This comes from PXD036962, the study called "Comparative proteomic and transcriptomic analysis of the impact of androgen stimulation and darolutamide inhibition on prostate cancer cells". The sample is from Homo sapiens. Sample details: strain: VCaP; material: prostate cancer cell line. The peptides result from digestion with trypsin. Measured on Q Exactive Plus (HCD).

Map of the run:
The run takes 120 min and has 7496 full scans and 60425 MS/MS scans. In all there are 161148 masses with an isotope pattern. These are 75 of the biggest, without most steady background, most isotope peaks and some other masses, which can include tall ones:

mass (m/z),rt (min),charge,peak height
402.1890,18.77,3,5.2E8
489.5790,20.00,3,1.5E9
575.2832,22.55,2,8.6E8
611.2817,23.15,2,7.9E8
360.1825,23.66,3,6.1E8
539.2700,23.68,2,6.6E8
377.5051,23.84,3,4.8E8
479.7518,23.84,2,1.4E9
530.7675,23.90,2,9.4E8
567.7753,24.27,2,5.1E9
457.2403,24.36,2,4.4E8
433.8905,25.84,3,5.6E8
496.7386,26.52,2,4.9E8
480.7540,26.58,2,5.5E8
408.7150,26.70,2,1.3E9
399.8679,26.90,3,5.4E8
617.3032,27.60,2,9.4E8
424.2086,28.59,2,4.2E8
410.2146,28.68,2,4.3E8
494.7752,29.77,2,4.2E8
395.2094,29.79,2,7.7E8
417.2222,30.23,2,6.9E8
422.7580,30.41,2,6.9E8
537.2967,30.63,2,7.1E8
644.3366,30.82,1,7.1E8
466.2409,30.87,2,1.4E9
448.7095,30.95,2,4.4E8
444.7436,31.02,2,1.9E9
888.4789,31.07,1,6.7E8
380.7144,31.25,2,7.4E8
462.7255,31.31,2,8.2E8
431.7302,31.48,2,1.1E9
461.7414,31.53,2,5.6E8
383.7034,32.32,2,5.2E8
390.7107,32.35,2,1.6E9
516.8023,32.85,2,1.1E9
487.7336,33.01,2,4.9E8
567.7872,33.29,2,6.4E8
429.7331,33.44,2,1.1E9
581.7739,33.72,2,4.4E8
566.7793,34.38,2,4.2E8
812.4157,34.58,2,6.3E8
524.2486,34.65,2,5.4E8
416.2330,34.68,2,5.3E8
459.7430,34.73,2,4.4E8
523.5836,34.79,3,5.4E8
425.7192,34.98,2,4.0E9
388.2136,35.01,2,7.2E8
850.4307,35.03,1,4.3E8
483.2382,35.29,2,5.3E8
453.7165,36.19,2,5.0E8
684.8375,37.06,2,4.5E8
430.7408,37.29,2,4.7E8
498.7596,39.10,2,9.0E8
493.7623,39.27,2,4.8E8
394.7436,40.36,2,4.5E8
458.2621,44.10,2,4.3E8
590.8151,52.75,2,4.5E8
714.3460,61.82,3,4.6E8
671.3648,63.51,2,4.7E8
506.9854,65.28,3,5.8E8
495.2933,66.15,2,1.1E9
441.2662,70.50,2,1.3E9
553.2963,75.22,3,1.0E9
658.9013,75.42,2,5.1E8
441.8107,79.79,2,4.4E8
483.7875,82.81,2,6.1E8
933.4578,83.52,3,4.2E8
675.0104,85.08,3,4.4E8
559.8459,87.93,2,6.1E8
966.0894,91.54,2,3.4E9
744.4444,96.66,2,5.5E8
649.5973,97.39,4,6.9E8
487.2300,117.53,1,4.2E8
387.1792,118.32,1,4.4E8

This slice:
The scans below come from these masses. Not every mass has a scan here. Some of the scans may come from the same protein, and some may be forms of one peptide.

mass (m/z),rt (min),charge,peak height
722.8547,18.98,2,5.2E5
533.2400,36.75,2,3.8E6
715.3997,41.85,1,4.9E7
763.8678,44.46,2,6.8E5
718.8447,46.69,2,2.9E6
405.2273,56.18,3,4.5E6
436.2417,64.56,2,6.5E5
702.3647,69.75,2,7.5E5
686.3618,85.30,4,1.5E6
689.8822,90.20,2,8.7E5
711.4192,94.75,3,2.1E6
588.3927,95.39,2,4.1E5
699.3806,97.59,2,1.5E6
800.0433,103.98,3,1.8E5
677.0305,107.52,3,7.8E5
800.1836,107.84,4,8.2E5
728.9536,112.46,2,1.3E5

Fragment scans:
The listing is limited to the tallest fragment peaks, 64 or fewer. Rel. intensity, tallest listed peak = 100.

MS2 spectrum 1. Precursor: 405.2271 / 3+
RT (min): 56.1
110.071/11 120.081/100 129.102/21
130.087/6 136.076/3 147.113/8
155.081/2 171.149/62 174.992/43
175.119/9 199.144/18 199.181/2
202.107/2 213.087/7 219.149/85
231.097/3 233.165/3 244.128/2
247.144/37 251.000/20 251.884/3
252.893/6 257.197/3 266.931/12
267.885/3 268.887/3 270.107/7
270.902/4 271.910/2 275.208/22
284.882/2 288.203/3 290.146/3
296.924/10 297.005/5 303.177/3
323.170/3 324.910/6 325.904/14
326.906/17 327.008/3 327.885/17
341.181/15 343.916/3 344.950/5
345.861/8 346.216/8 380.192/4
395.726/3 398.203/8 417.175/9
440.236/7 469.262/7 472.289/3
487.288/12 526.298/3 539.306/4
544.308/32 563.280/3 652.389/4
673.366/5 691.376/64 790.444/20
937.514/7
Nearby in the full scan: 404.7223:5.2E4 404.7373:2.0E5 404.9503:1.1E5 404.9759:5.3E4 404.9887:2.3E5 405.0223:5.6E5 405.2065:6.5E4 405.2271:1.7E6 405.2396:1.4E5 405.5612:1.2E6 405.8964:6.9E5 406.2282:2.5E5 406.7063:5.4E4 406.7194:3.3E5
Peptide: not identified

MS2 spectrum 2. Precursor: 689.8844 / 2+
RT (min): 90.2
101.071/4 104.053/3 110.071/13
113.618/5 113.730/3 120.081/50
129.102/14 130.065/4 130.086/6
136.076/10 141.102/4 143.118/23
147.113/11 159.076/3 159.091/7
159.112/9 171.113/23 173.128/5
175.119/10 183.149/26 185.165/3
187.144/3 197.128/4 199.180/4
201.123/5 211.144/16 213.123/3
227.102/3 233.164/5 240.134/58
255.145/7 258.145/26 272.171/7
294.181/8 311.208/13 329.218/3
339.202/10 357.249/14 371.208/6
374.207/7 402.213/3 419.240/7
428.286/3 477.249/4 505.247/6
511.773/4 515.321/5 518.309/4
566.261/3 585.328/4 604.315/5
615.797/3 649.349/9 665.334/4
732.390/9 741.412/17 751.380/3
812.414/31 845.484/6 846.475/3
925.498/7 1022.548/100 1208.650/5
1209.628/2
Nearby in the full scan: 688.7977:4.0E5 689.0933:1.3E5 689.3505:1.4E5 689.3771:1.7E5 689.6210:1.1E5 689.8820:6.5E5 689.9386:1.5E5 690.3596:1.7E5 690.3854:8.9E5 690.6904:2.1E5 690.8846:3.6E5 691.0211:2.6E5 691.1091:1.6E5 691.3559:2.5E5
Peptide: GLSVPIYMVFPR (firm)
Source protein: Vacuolar protein sorting-associated protein 26C (VPS26C, O14972)
Peak identities:
| m/z | ion |
|---|---|
| 175.119 | y1 |
| 272.171 | y2 |
| 419.240 | y3 |
| 518.309 | y4 |
| 649.349 | y5 |
| 812.414 | y6 |
| 925.498 | y7 |
| 1022.548 | y8 |
| 511.773 | y8++ |
| 1208.650 | y10 |
| 171.113 | b2 |
| 258.145 | b3 |
| 255.145 | y2-NH3 |
| 402.213 | y3-NH3 |
| 240.134 | b3-H2O |
| 339.202 | b4-H2O |
| 143.118 | a2 |
| 173.128 | int(LS-CO) |
| 183.149 | int(PI-CO) |
| 197.128 | int(VP) |
| 201.123 | int(LS) |
| 211.144 | int(PI) |
| 374.207 | int(PIY) |
| 505.247 | int(PIYM) |
| 604.315 | int(PIYMV) |
| 751.380 | int(PIYMVF) |
| 104.053 | M immonium |
| 120.081 | F immonium |
| 136.076 | Y immonium |

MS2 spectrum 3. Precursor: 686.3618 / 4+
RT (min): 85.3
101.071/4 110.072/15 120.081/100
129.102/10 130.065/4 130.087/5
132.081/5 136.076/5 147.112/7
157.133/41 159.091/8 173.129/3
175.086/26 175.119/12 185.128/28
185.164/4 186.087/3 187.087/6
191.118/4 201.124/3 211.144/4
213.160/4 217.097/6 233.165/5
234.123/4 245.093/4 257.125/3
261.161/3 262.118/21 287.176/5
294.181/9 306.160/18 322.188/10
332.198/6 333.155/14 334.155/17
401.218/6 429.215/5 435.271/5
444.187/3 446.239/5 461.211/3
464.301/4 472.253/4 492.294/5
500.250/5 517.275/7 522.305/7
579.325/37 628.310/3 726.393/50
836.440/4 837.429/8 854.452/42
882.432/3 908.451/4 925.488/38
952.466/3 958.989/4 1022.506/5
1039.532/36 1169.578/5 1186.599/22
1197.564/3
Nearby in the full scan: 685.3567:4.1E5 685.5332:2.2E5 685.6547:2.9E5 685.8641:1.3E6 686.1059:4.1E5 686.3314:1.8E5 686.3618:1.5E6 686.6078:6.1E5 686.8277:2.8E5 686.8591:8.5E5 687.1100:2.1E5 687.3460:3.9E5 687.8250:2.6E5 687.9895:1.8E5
Peptide: FWVLAAHPNLNLFAAGHDGGM(ox)IVFK with an M+1 precursor (tentative)
Source protein: Coatomer subunit alpha (COPA, P53621), if the peptide is right
Peak identities:
| m/z | ion |
|---|---|
| 147.112 | y1 |
| 294.181 | y2 |
| 882.432 | y8 |
| 958.989 | y18++ |
| 334.155 | b2 |
| 129.102 | y1-H2O |
| 130.087 | y1-NH3 |
| 306.160 | a2 |
| 332.198 | int(LFA) |
| 446.239 | int(NLFA) |
| 110.072 | H immonium |
| 120.081 | F immonium |
| 159.091 | W immonium |

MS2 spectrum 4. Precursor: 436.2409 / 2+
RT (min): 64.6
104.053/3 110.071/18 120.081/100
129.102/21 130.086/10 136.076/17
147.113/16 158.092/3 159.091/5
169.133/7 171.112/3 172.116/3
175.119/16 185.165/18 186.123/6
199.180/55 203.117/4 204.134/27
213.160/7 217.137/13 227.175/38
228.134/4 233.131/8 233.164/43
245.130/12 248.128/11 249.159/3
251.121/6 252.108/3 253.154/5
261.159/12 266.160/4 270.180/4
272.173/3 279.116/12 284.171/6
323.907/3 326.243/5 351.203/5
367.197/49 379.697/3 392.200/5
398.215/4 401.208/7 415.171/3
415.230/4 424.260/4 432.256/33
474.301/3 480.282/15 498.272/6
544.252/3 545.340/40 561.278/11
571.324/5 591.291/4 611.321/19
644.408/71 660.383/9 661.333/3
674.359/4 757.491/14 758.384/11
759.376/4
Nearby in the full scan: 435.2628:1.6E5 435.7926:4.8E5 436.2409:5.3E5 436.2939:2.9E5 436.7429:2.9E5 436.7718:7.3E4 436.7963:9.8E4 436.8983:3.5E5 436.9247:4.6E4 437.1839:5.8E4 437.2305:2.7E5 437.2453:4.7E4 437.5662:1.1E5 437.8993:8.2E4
Peptide: LFMIYGK (firm)
Source protein: Oxysterol-binding protein-related protein 2 (OSBPL2, Q9H1P3)
Peak identities:
| m/z | ion |
|---|---|
| 147.113 | y1 |
| 204.134 | y2 |
| 367.197 | y3 |
| 480.282 | y4 |
| 611.321 | y5 |
| 758.384 | y6 |
| 379.697 | y6++ |
| 261.159 | b2 |
| 392.200 | b3 |
| 129.102 | y1-H2O |
| 130.086 | y1-NH3 |
| 186.123 | y2-H2O |
| 233.164 | a2 |
| 104.053 | M immonium |
| 120.081 | F immonium |
| 136.076 | Y immonium |

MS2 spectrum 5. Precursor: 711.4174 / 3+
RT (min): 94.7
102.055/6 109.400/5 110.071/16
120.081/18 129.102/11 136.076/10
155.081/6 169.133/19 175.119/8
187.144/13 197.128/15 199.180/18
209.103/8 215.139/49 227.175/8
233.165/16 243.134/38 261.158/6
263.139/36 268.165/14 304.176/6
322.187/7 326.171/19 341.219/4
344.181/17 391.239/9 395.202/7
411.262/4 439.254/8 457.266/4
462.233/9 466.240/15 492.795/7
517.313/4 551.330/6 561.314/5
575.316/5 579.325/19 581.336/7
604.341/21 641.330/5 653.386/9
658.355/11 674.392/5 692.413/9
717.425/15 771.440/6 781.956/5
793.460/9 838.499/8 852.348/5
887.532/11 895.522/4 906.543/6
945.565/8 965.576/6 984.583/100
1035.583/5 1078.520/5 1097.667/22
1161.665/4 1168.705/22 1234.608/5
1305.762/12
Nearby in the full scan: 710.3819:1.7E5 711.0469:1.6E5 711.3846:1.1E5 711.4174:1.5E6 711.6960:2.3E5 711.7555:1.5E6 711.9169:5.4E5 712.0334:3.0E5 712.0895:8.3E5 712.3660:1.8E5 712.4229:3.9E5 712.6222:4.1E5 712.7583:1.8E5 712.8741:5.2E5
Peptide: LETLIGSIHALPGLISQTIR (firm)
Source protein: Small conductance calcium-activated potassium channel protein 2 (KCNN2, Q9H2S1)
Peak identities:
| m/z | ion |
|---|---|
| 175.119 | y1 |
| 517.313 | y4 |
| 604.341 | y5 |
| 717.425 | y6 |
| 887.532 | y8 |
| 984.583 | y9 |
| 492.795 | y9++ |
| 1097.667 | y10 |
| 1168.705 | y11 |
| 1305.762 | y12 |
| 653.386 | y12++ |
| 781.956 | y15++ |
| 838.499 | y16++ |
| 945.565 | y18++ |
| 243.134 | b2 |
| 344.181 | b3 |
| 457.266 | b4 |
| 1035.583 | b10 |
| 326.171 | b3-H2O |
| 439.254 | b4-H2O |
| 215.139 | a2 |
| 155.081 | int(PG) |
| 199.180 | int(LI-CO) |
| 209.103 | int(HA) |
| 227.175 | int(LI) |
| 268.165 | int(LPG) |
| 322.187 | int(IHA) |
| 395.202 | int(GSIH) |
| 102.055 | E immonium |
| 110.071 | H immonium |

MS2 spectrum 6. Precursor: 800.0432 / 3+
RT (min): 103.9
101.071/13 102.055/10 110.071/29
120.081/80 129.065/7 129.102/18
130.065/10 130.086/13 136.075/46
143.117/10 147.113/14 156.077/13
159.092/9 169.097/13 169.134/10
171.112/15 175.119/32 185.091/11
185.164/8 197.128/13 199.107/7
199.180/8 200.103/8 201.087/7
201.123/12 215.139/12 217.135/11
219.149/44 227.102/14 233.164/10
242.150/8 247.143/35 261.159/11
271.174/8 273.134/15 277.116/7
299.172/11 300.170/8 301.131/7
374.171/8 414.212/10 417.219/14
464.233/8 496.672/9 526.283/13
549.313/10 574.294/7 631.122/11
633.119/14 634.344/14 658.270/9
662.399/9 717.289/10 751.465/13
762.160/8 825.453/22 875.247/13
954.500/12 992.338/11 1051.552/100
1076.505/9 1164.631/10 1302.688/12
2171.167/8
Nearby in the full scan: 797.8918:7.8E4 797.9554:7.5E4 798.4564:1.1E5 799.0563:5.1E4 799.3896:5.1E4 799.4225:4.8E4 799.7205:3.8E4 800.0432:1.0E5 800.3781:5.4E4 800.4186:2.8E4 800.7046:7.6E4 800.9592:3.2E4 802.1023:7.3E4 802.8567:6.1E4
Peptide: VFIMDSC(cam)DELIPEYLNFIR with an aluminium ion in place of three protons (+23.958 Da); the site is not settled (good)
Source protein: Heat shock protein HSP 90-beta (HSP90AB1, P08238)
Peak identities:
| m/z | ion |
|---|---|
| 175.119 | y1 |
| 549.313 | y4 |
| 662.399 | y5 |
| 825.453 | y6 |
| 954.500 | y7 |
| 1051.552 | y8 |
| 526.283 | y8++ |
| 1164.631 | y9 |
| 247.143 | b2 |
| 717.289 | b6 |
| 992.338 | b8 |
| 271.174 | y2-NH3 |
| 219.149 | a2 |
| 199.107 | int(PE-CO) |
| 227.102 | int(PE) |
| 233.164 | int(FI-CO) |
| 261.159 | int(FI) |
| 102.055 | E immonium |
| 120.081 | F immonium |
| 136.075 | Y immonium |

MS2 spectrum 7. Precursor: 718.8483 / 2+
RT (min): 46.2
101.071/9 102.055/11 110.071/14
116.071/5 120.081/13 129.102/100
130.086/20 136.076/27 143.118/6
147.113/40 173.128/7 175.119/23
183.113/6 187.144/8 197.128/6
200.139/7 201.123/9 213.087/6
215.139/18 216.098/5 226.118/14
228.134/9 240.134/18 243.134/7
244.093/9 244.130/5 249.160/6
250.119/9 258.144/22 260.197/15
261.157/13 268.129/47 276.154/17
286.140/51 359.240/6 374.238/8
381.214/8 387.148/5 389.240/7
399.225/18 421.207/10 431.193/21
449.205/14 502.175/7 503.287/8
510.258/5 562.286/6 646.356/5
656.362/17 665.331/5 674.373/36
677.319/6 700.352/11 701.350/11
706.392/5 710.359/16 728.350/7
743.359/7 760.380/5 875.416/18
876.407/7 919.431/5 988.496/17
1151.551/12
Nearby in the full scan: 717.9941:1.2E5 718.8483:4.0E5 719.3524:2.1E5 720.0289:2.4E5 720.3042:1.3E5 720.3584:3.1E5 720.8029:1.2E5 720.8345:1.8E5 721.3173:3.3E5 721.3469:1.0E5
Peptide: (fo)-EKYIDQEELNK (good)
Source protein: Heat shock protein HSP 90-beta (HSP90AB1, P08238) (or a close relative)
Peak identities:
| m/z | ion |
|---|---|
| 147.113 | y1 |
| 261.157 | y2 |
| 374.238 | y3 |
| 503.287 | y4 |
| 760.380 | y6 |
| 875.416 | y7 |
| 988.496 | y8 |
| 1151.551 | y9 |
| 286.140 | b2 |
| 449.205 | b3 |
| 562.286 | b4 |
| 677.319 | b5 |
| 129.102 | y1-H2O |
| 130.086 | y1-NH3 |
| 244.130 | y2-NH3 |
| 743.359 | y6-NH3 |
| 268.129 | b2-H2O |
| 431.193 | b3-H2O |
| 258.144 | a2 |
| 421.207 | a3 |
| 502.175 | int(DQEE) |
| 101.071 | Q immonium |
| 102.055 | E immonium |
| 136.076 | Y immonium |

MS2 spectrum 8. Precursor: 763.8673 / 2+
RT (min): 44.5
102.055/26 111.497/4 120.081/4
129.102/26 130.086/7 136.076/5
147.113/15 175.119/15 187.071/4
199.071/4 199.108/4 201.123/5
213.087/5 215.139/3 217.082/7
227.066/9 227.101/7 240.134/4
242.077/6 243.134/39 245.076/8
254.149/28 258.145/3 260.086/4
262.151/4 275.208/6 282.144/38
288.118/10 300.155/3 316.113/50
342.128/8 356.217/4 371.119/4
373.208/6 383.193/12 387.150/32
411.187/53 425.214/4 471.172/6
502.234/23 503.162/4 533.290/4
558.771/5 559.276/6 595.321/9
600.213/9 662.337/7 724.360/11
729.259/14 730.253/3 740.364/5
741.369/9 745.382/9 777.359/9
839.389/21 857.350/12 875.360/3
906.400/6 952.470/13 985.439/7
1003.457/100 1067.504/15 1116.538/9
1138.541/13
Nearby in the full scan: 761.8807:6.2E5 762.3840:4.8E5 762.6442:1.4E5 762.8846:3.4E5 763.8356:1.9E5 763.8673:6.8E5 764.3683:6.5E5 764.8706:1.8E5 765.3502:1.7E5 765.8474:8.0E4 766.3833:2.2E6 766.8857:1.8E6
Peptide: EGLE(-h2o)LPEDEEEKK (good)
Source protein: Heat shock protein HSP 90-beta (HSP90AB1, P08238) (or a close relative)
Peak identities:
| m/z | ion |
|---|---|
| 147.113 | y1 |
| 275.208 | y2 |
| 533.290 | y4 |
| 662.337 | y5 |
| 777.359 | y6 |
| 906.400 | y7 |
| 1003.457 | y8 |
| 502.234 | y8++ |
| 1116.538 | y9 |
| 558.771 | y9++ |
| 187.071 | b2 |
| 300.155 | b3 |
| 411.187 | b4 |
| 129.102 | y1-H2O |
| 130.086 | y1-NH3 |
| 985.439 | y8-H2O |
| 282.144 | b3-H2O |
| 102.055 | a1 |
| 383.193 | a4 |
| 342.128 | int(PED) |
| 471.172 | int(PEDE) |
| 503.162 | int(EDEE) |
| 600.213 | int(PEDEE) |
| 729.259 | int(PEDEEE) |
| 559.276 | y9++ isotope |

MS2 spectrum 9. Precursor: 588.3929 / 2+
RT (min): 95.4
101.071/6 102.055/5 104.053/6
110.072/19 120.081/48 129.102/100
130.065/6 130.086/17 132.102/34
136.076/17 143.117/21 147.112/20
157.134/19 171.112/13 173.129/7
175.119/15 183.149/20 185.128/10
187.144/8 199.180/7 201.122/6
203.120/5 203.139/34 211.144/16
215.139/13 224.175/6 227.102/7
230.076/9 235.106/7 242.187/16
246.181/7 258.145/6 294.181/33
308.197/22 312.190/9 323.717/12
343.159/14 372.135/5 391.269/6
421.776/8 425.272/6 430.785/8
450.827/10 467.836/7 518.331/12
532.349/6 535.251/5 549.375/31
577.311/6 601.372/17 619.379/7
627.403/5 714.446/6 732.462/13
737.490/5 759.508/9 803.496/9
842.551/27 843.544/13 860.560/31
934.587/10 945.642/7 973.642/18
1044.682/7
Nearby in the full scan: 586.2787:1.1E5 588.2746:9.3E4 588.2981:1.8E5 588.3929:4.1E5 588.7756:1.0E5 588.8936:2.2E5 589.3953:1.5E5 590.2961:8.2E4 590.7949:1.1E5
Peptide: KLPPLPLTLAL (firm)
Source protein: Mitochondrial import receptor subunit TOM40 homolog (TOMM40, O96008)
Peak identities:
| m/z | ion |
|---|---|
| 132.102 | y1 |
| 203.139 | y2 |
| 627.403 | y6 |
| 934.587 | y9 |
| 242.187 | b2 |
| 549.375 | b5 |
| 323.717 | b6++ |
| 759.508 | b7 |
| 860.560 | b8 |
| 430.785 | b8++ |
| 973.642 | b9 |
| 1044.682 | b10 |
| 185.128 | y2-H2O |
| 224.175 | b2-H2O |
| 532.349 | b5-NH3 |
| 842.551 | b8-H2O |
| 421.776 | b8-H2O++ |
| 945.642 | a9 |
| 294.181 | int(PLT-H2O) |
| 308.197 | int(LPP) |
| 312.190 | int(PLT) |
| 425.272 | int(LPLT) |
| 518.331 | int(PPLPL) |
| 619.379 | int(PPLPLT) |

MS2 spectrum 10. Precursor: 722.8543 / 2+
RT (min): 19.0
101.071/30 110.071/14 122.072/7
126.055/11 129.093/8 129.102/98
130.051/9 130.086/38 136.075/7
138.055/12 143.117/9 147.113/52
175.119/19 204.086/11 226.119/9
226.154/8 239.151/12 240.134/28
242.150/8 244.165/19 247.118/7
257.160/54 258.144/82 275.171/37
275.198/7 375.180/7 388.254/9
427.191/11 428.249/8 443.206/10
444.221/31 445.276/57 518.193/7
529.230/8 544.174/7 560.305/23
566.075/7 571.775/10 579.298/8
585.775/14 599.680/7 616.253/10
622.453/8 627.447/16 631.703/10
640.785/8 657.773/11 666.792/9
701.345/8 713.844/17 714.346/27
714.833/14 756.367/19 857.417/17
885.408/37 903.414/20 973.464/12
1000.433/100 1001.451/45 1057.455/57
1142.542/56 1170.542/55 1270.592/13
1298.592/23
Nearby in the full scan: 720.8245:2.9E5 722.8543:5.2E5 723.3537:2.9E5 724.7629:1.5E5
Peptide: TGERPSQEN(deam)GIQK (firm)
Source protein: Oxysterol-binding protein-related protein 2 (OSBPL2, Q9H1P3)
Peak identities:
| m/z | ion |
|---|---|
| 147.113 | y1 |
| 275.171 | y2 |
| 388.254 | y3 |
| 445.276 | y4 |
| 560.305 | y5 |
| 579.298 | y10++ |
| 444.221 | b4 |
| 756.367 | b7 |
| 885.408 | b8 |
| 443.206 | b8++ |
| 1000.433 | b9 |
| 1057.455 | b10 |
| 529.230 | b10++ |
| 1170.542 | b11 |
| 585.775 | b11++ |
| 1298.592 | b12 |
| 129.102 | y1-H2O |
| 130.086 | y1-NH3 |
| 257.160 | y2-H2O |
| 258.144 | y2-NH3 |
| 428.249 | y4-NH3 |
| 427.191 | b4-NH3 |
| 857.417 | a8 |
| 1142.542 | a11 |
| 713.844 | prec-H2O++ |
| 714.346 | prec-NH3++ |
| 242.150 | int(IQ) |
| 101.071 | Q immonium |

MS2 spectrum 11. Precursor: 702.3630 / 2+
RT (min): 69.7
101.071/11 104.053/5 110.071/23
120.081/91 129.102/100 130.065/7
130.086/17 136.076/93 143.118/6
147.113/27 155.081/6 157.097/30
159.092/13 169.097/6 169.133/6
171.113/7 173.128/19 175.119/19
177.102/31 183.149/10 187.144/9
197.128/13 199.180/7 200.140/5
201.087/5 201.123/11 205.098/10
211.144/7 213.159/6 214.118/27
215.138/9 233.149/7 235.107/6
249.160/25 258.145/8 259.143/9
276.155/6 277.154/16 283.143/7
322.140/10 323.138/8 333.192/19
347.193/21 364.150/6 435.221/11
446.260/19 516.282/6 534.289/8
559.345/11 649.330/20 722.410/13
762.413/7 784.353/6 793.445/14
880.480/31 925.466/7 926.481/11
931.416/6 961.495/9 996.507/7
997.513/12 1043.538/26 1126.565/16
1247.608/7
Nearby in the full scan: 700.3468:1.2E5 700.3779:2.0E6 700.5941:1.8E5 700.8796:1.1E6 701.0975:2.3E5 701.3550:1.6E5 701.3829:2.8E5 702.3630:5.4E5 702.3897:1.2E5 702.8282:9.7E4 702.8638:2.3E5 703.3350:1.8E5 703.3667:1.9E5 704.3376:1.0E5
Peptide: GVGFYSAYLVAEK (firm)
Source protein: Heat shock protein HSP 90-beta (HSP90AB1, P08238) (or a close relative)
Peak identities:
| m/z | ion |
|---|---|
| 147.113 | y1 |
| 276.155 | y2 |
| 347.193 | y3 |
| 446.260 | y4 |
| 559.345 | y5 |
| 722.410 | y6 |
| 793.445 | y7 |
| 880.480 | y8 |
| 1043.538 | y9 |
| 157.097 | b2 |
| 214.118 | b3 |
| 130.086 | y1-NH3 |
| 258.145 | y2-H2O |
| 129.102 | a2 |
| 143.118 | int(VA-CO) |
| 171.113 | int(VA) |
| 177.102 | int(GF-CO) |
| 201.087 | int(AE) |
| 205.098 | int(GF) |
| 213.159 | int(LV) |
| 235.107 | int(AY) |
| 249.160 | int(YL-CO) |
| 277.154 | int(YL) |
| 322.140 | int(YSA) |
| 435.221 | int(SAYL) |
| 120.081 | F immonium |
| 136.076 | Y immonium |

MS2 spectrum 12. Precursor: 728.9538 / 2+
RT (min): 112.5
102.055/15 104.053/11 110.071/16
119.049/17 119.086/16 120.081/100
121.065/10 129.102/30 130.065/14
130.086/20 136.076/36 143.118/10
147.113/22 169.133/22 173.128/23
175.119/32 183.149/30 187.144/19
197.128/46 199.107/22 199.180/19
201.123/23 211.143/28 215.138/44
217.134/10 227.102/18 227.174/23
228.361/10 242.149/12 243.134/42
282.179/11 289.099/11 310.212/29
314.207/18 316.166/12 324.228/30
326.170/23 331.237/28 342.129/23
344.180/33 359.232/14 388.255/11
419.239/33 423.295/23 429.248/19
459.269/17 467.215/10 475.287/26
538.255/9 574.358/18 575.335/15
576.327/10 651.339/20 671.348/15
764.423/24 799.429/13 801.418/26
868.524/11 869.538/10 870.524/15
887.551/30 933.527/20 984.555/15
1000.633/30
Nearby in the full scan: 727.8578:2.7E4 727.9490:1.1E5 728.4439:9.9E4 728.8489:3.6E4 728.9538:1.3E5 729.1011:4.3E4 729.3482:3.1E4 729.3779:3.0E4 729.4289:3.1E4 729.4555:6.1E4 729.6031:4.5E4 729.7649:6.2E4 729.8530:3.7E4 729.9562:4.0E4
Peptide: LETILSLLVSLQK (firm)
Source protein: Lysine-specific demethylase 5A (KDM5A, P29375)
Peak identities:
| m/z | ion |
|---|---|
| 147.113 | y1 |
| 388.255 | y3 |
| 475.287 | y4 |
| 574.358 | y5 |
| 887.551 | y8 |
| 1000.633 | y9 |
| 243.134 | b2 |
| 344.180 | b3 |
| 129.102 | y1-H2O |
| 130.086 | y1-NH3 |
| 869.538 | y8-H2O |
| 870.524 | y8-NH3 |
| 326.170 | b3-H2O |
| 215.138 | a2 |
| 314.207 | int(ILS) |
| 102.055 | E immonium |

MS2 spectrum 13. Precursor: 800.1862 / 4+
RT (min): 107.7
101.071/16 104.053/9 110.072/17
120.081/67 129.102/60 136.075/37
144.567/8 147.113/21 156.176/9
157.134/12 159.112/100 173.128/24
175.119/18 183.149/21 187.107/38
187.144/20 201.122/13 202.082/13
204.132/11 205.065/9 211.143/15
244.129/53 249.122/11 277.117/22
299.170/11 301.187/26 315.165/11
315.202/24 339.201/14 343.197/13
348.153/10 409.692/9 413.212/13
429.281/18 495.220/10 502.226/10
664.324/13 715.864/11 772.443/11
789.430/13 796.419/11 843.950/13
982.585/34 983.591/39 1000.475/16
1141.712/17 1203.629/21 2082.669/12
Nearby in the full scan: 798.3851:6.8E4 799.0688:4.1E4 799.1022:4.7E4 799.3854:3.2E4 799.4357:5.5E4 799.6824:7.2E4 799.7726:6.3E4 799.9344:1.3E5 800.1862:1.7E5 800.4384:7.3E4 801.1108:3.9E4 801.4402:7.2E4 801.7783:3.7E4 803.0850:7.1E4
Peptide: SVGVFEAFYNSVKPIQIINSTIEMVKPGK with an M+2 precursor (good)
Source protein: Vacuolar protein sorting-associated protein 26C (VPS26C, O14972)
Peak identities:
| m/z | ion |
|---|---|
| 147.113 | y1 |
| 204.132 | y2 |
| 301.187 | y3 |
| 429.281 | y4 |
| 1203.629 | y11 |
| 187.107 | b2 |
| 244.129 | b3 |
| 343.197 | b4 |
| 1000.475 | b9 |
| 129.102 | y1-H2O |
| 159.112 | a2 |
| 315.202 | a4 |
| 183.149 | int(PI-CO) |
| 202.082 | int(NS) |
| 211.143 | int(PI) |
| 249.122 | int(FE-CO) |
| 277.117 | int(FE) |
| 315.165 | int(INS) |
| 339.201 | int(PIQ) |
| 348.153 | int(FEA) |
| 495.220 | int(FEAF) |
| 101.071 | Q immonium |
| 104.053 | M immonium |
| 120.081 | F immonium |
| 136.075 | Y immonium |

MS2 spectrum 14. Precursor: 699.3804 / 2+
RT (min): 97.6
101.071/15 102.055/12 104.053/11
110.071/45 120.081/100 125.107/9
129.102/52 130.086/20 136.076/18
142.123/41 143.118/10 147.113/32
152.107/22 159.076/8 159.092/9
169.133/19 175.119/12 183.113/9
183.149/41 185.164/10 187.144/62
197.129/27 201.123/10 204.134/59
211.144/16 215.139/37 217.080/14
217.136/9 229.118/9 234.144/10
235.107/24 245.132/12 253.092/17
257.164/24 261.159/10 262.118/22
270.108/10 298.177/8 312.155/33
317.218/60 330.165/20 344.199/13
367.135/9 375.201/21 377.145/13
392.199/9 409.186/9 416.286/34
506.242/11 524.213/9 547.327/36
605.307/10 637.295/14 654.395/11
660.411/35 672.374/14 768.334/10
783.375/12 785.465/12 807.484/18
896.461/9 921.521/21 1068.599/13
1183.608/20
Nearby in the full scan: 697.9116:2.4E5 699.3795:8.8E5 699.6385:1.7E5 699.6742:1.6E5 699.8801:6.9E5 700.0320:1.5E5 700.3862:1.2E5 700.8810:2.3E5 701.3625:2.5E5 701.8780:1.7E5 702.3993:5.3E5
Peptide: LTDFNFLMVLGK (firm)
Source protein: Protein kinase C alpha type (PRKCA, P17252) (or a close relative)
Peak identities:
| m/z | ion |
|---|---|
| 147.113 | y1 |
| 204.134 | y2 |
| 317.218 | y3 |
| 416.286 | y4 |
| 547.327 | y5 |
| 660.411 | y6 |
| 807.484 | y7 |
| 921.521 | y8 |
| 1068.599 | y9 |
| 1183.608 | y10 |
| 215.139 | b2 |
| 330.165 | b3 |
| 129.102 | y1-H2O |
| 130.086 | y1-NH3 |
| 197.129 | b2-H2O |
| 312.155 | b3-H2O |
| 187.144 | a2 |
| 217.080 | int(TD) |
| 217.136 | int(LM-CO) |
| 245.132 | int(LM) |
| 261.159 | int(FL) |
| 262.118 | int(FN) |
| 344.199 | int(LMV) |
| 375.201 | int(NFL) |
| 377.145 | int(DFN) |
| 392.199 | int(FLM) |
| 409.186 | int(FNF) |
| 506.242 | int(NFLM) |
| 524.213 | int(DFNF) |
| 104.053 | M immonium |
| 120.081 | F immonium |

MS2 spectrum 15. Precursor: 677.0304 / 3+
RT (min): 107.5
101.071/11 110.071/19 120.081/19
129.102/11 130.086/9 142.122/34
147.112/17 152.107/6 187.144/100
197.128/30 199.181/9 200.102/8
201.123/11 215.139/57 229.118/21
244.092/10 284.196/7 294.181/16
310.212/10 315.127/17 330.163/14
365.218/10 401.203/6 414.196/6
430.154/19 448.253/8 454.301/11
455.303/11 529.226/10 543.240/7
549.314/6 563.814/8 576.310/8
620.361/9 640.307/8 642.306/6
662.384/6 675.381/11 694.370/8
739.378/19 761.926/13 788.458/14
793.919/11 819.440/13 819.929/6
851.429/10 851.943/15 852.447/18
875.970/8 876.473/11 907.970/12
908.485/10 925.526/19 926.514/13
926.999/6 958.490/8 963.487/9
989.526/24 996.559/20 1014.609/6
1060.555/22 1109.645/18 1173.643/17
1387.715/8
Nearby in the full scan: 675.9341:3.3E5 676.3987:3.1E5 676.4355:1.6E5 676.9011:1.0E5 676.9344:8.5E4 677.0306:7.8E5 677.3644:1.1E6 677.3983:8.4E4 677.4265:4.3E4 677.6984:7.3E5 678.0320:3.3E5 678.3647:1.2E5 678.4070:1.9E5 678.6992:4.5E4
Peptide: ITLDAQDVLAHLVQM(ox)AFK (firm)
Source protein: Afadin (AFDN, P55196)
Peak identities:
| m/z | ion |
|---|---|
| 147.112 | y1 |
| 294.181 | y2 |
| 365.218 | y3 |
| 640.307 | y5 |
| 739.378 | y6 |
| 989.526 | y8 |
| 1060.555 | y9 |
| 1173.643 | y10 |
| 1387.715 | y12 |
| 694.370 | y12++ |
| 793.919 | y14++ |
| 851.429 | y15++ |
| 907.970 | y16++ |
| 958.490 | y17++ |
| 215.139 | b2 |
| 129.102 | y1-H2O |
| 130.086 | y1-NH3 |
| 448.253 | y4-CH4SO |
| 576.310 | y5-CH4SO |
| 675.381 | y6-CH4SO |
| 788.458 | y7-CH4SO |
| 925.526 | y8-CH4SO |
| 996.559 | y9-CH4SO |
| 1109.645 | y10-CH4SO |
| 875.970 | y16-CH4SO++ |
| 197.128 | b2-H2O |
| 310.212 | b3-H2O |
| 187.144 | a2 |
| 200.102 | int(AQ) |
| 201.123 | int(LD-CO) |
| 229.118 | int(LD) |
| 244.092 | int(QD) |
| 284.196 | int(VLA) |
| 315.127 | int(DAQ) |
| 330.163 | int(TLD) |
| 401.203 | int(TLDA) |
| 414.196 | int(AQDV) |
| 430.154 | int(DAQD) |
| 101.071 | Q immonium |
| 110.071 | H immonium |
| 120.081 | F immonium |
| 876.473 | y16-CH4SO++ isotope |

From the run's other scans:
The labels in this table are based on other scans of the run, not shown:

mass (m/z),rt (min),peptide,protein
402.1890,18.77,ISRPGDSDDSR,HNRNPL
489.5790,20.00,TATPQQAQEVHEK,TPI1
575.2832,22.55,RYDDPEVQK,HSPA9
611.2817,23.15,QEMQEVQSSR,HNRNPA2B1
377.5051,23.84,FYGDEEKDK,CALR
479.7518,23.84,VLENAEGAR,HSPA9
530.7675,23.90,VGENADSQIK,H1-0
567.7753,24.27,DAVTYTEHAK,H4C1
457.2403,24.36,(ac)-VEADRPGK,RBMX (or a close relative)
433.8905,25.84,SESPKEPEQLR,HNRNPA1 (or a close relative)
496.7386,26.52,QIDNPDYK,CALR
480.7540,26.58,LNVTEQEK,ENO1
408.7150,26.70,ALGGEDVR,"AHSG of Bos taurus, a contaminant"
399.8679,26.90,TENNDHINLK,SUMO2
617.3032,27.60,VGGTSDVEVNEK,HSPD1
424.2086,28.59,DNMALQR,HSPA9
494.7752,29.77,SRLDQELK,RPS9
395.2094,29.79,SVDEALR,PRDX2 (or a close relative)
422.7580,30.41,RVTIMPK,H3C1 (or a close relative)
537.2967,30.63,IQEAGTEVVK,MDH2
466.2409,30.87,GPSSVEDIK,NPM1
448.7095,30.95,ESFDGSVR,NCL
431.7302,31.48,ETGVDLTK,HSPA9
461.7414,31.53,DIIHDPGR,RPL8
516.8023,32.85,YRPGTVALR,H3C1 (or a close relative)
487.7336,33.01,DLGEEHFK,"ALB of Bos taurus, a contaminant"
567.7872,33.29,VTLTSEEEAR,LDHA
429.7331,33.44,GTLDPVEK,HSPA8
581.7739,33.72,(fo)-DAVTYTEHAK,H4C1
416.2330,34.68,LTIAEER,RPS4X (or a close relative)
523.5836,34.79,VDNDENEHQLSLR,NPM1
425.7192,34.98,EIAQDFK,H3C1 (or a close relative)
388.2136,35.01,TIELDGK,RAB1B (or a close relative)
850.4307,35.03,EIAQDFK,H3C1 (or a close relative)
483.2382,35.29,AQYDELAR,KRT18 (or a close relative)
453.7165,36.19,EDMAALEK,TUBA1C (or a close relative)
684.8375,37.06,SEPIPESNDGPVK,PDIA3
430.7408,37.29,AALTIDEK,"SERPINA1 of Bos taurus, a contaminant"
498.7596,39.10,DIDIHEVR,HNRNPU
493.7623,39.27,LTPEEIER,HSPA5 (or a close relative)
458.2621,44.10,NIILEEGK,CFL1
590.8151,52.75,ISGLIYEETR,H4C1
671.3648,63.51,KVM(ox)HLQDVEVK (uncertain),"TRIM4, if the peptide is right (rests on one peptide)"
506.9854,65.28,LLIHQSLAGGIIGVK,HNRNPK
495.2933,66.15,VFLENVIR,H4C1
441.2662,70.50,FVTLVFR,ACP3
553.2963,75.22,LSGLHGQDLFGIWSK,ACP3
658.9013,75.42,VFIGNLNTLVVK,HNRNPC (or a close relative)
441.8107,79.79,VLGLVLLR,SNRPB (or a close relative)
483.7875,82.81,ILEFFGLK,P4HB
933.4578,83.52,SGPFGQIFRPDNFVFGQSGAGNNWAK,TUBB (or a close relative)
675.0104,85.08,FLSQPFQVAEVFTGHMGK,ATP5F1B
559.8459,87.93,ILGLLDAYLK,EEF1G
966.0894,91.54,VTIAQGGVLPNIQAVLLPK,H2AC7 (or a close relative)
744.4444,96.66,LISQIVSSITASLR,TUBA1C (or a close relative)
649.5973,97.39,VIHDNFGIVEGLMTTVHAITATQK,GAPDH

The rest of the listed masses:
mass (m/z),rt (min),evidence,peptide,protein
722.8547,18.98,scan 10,TGERPSQEN(deam)GIQK,OSBPL2
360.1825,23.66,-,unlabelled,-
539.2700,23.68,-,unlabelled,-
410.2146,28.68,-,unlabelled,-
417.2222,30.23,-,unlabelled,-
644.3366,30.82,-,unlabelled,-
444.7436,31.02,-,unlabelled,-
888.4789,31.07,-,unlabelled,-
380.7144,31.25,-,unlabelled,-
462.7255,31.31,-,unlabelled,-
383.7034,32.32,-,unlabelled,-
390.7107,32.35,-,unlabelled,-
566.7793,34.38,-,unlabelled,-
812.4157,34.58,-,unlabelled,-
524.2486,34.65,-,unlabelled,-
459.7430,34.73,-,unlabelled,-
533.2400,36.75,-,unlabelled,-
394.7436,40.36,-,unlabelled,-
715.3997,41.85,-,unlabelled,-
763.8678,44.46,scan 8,EGLE(-h2o)LPEDEEEKK,HSP90AB1 (or a close relative)
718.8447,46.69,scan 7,(fo)-EKYIDQEELNK,HSP90AB1 (or a close relative)
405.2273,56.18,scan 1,unlabelled,-
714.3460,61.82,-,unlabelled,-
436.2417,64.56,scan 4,LFMIYGK,OSBPL2
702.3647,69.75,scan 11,GVGFYSAYLVAEK,HSP90AB1 (or a close relative)
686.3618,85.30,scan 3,FWVLAAHPNLNLFAAGHDGGM(ox)IVFK with an M+1 precursor (only a guess),"COPA, if the peptide is right"
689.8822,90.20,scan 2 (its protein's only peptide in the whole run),GLSVPIYMVFPR,VPS26C (rests on one peptide)
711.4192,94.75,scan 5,LETLIGSIHALPGLISQTIR,KCNN2
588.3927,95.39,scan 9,KLPPLPLTLAL,TOMM40
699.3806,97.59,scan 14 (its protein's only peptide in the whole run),LTDFNFLMVLGK,PRKCA (or a close relative) (rests on one peptide)
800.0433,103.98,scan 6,"VFIMDSC(cam)DELIPEYLNFIR plus an aluminium ion in place of three protons (+23.958 Da), site not determined",HSP90AB1
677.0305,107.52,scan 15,ITLDAQDVLAHLVQM(ox)AFK,AFDN
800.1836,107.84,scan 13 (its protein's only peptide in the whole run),SVGVFEAFYNSVKPIQIINSTIEMVKPGK with an M+2 precursor,VPS26C (rests on one peptide)
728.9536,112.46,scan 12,LETILSLLVSLQK,KDM5A
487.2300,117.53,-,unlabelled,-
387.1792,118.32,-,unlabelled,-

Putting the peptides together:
- Scans 2 and 13: 2 peptides of Vacuolar protein sorting-associated protein 26C (VPS26C, O14972). These scans cover residues 55-83 and 245-256 of its 297 residues.
- Scans 4 and 10: 2 peptides of Oxysterol-binding protein-related protein 2 (OSBPL2, Q9H1P3). These scans cover residues 47-59 and 295-301 of its 480 residues.
- Scans 6, 7, 8 and 11: 4 peptides of Heat shock protein HSP 90-beta (HSP90AB1, P08238). These scans cover residues 130-142, 274-284, 360-378 and 539-551 of its 724 residues. 3 of the peptides could also come from a close relative.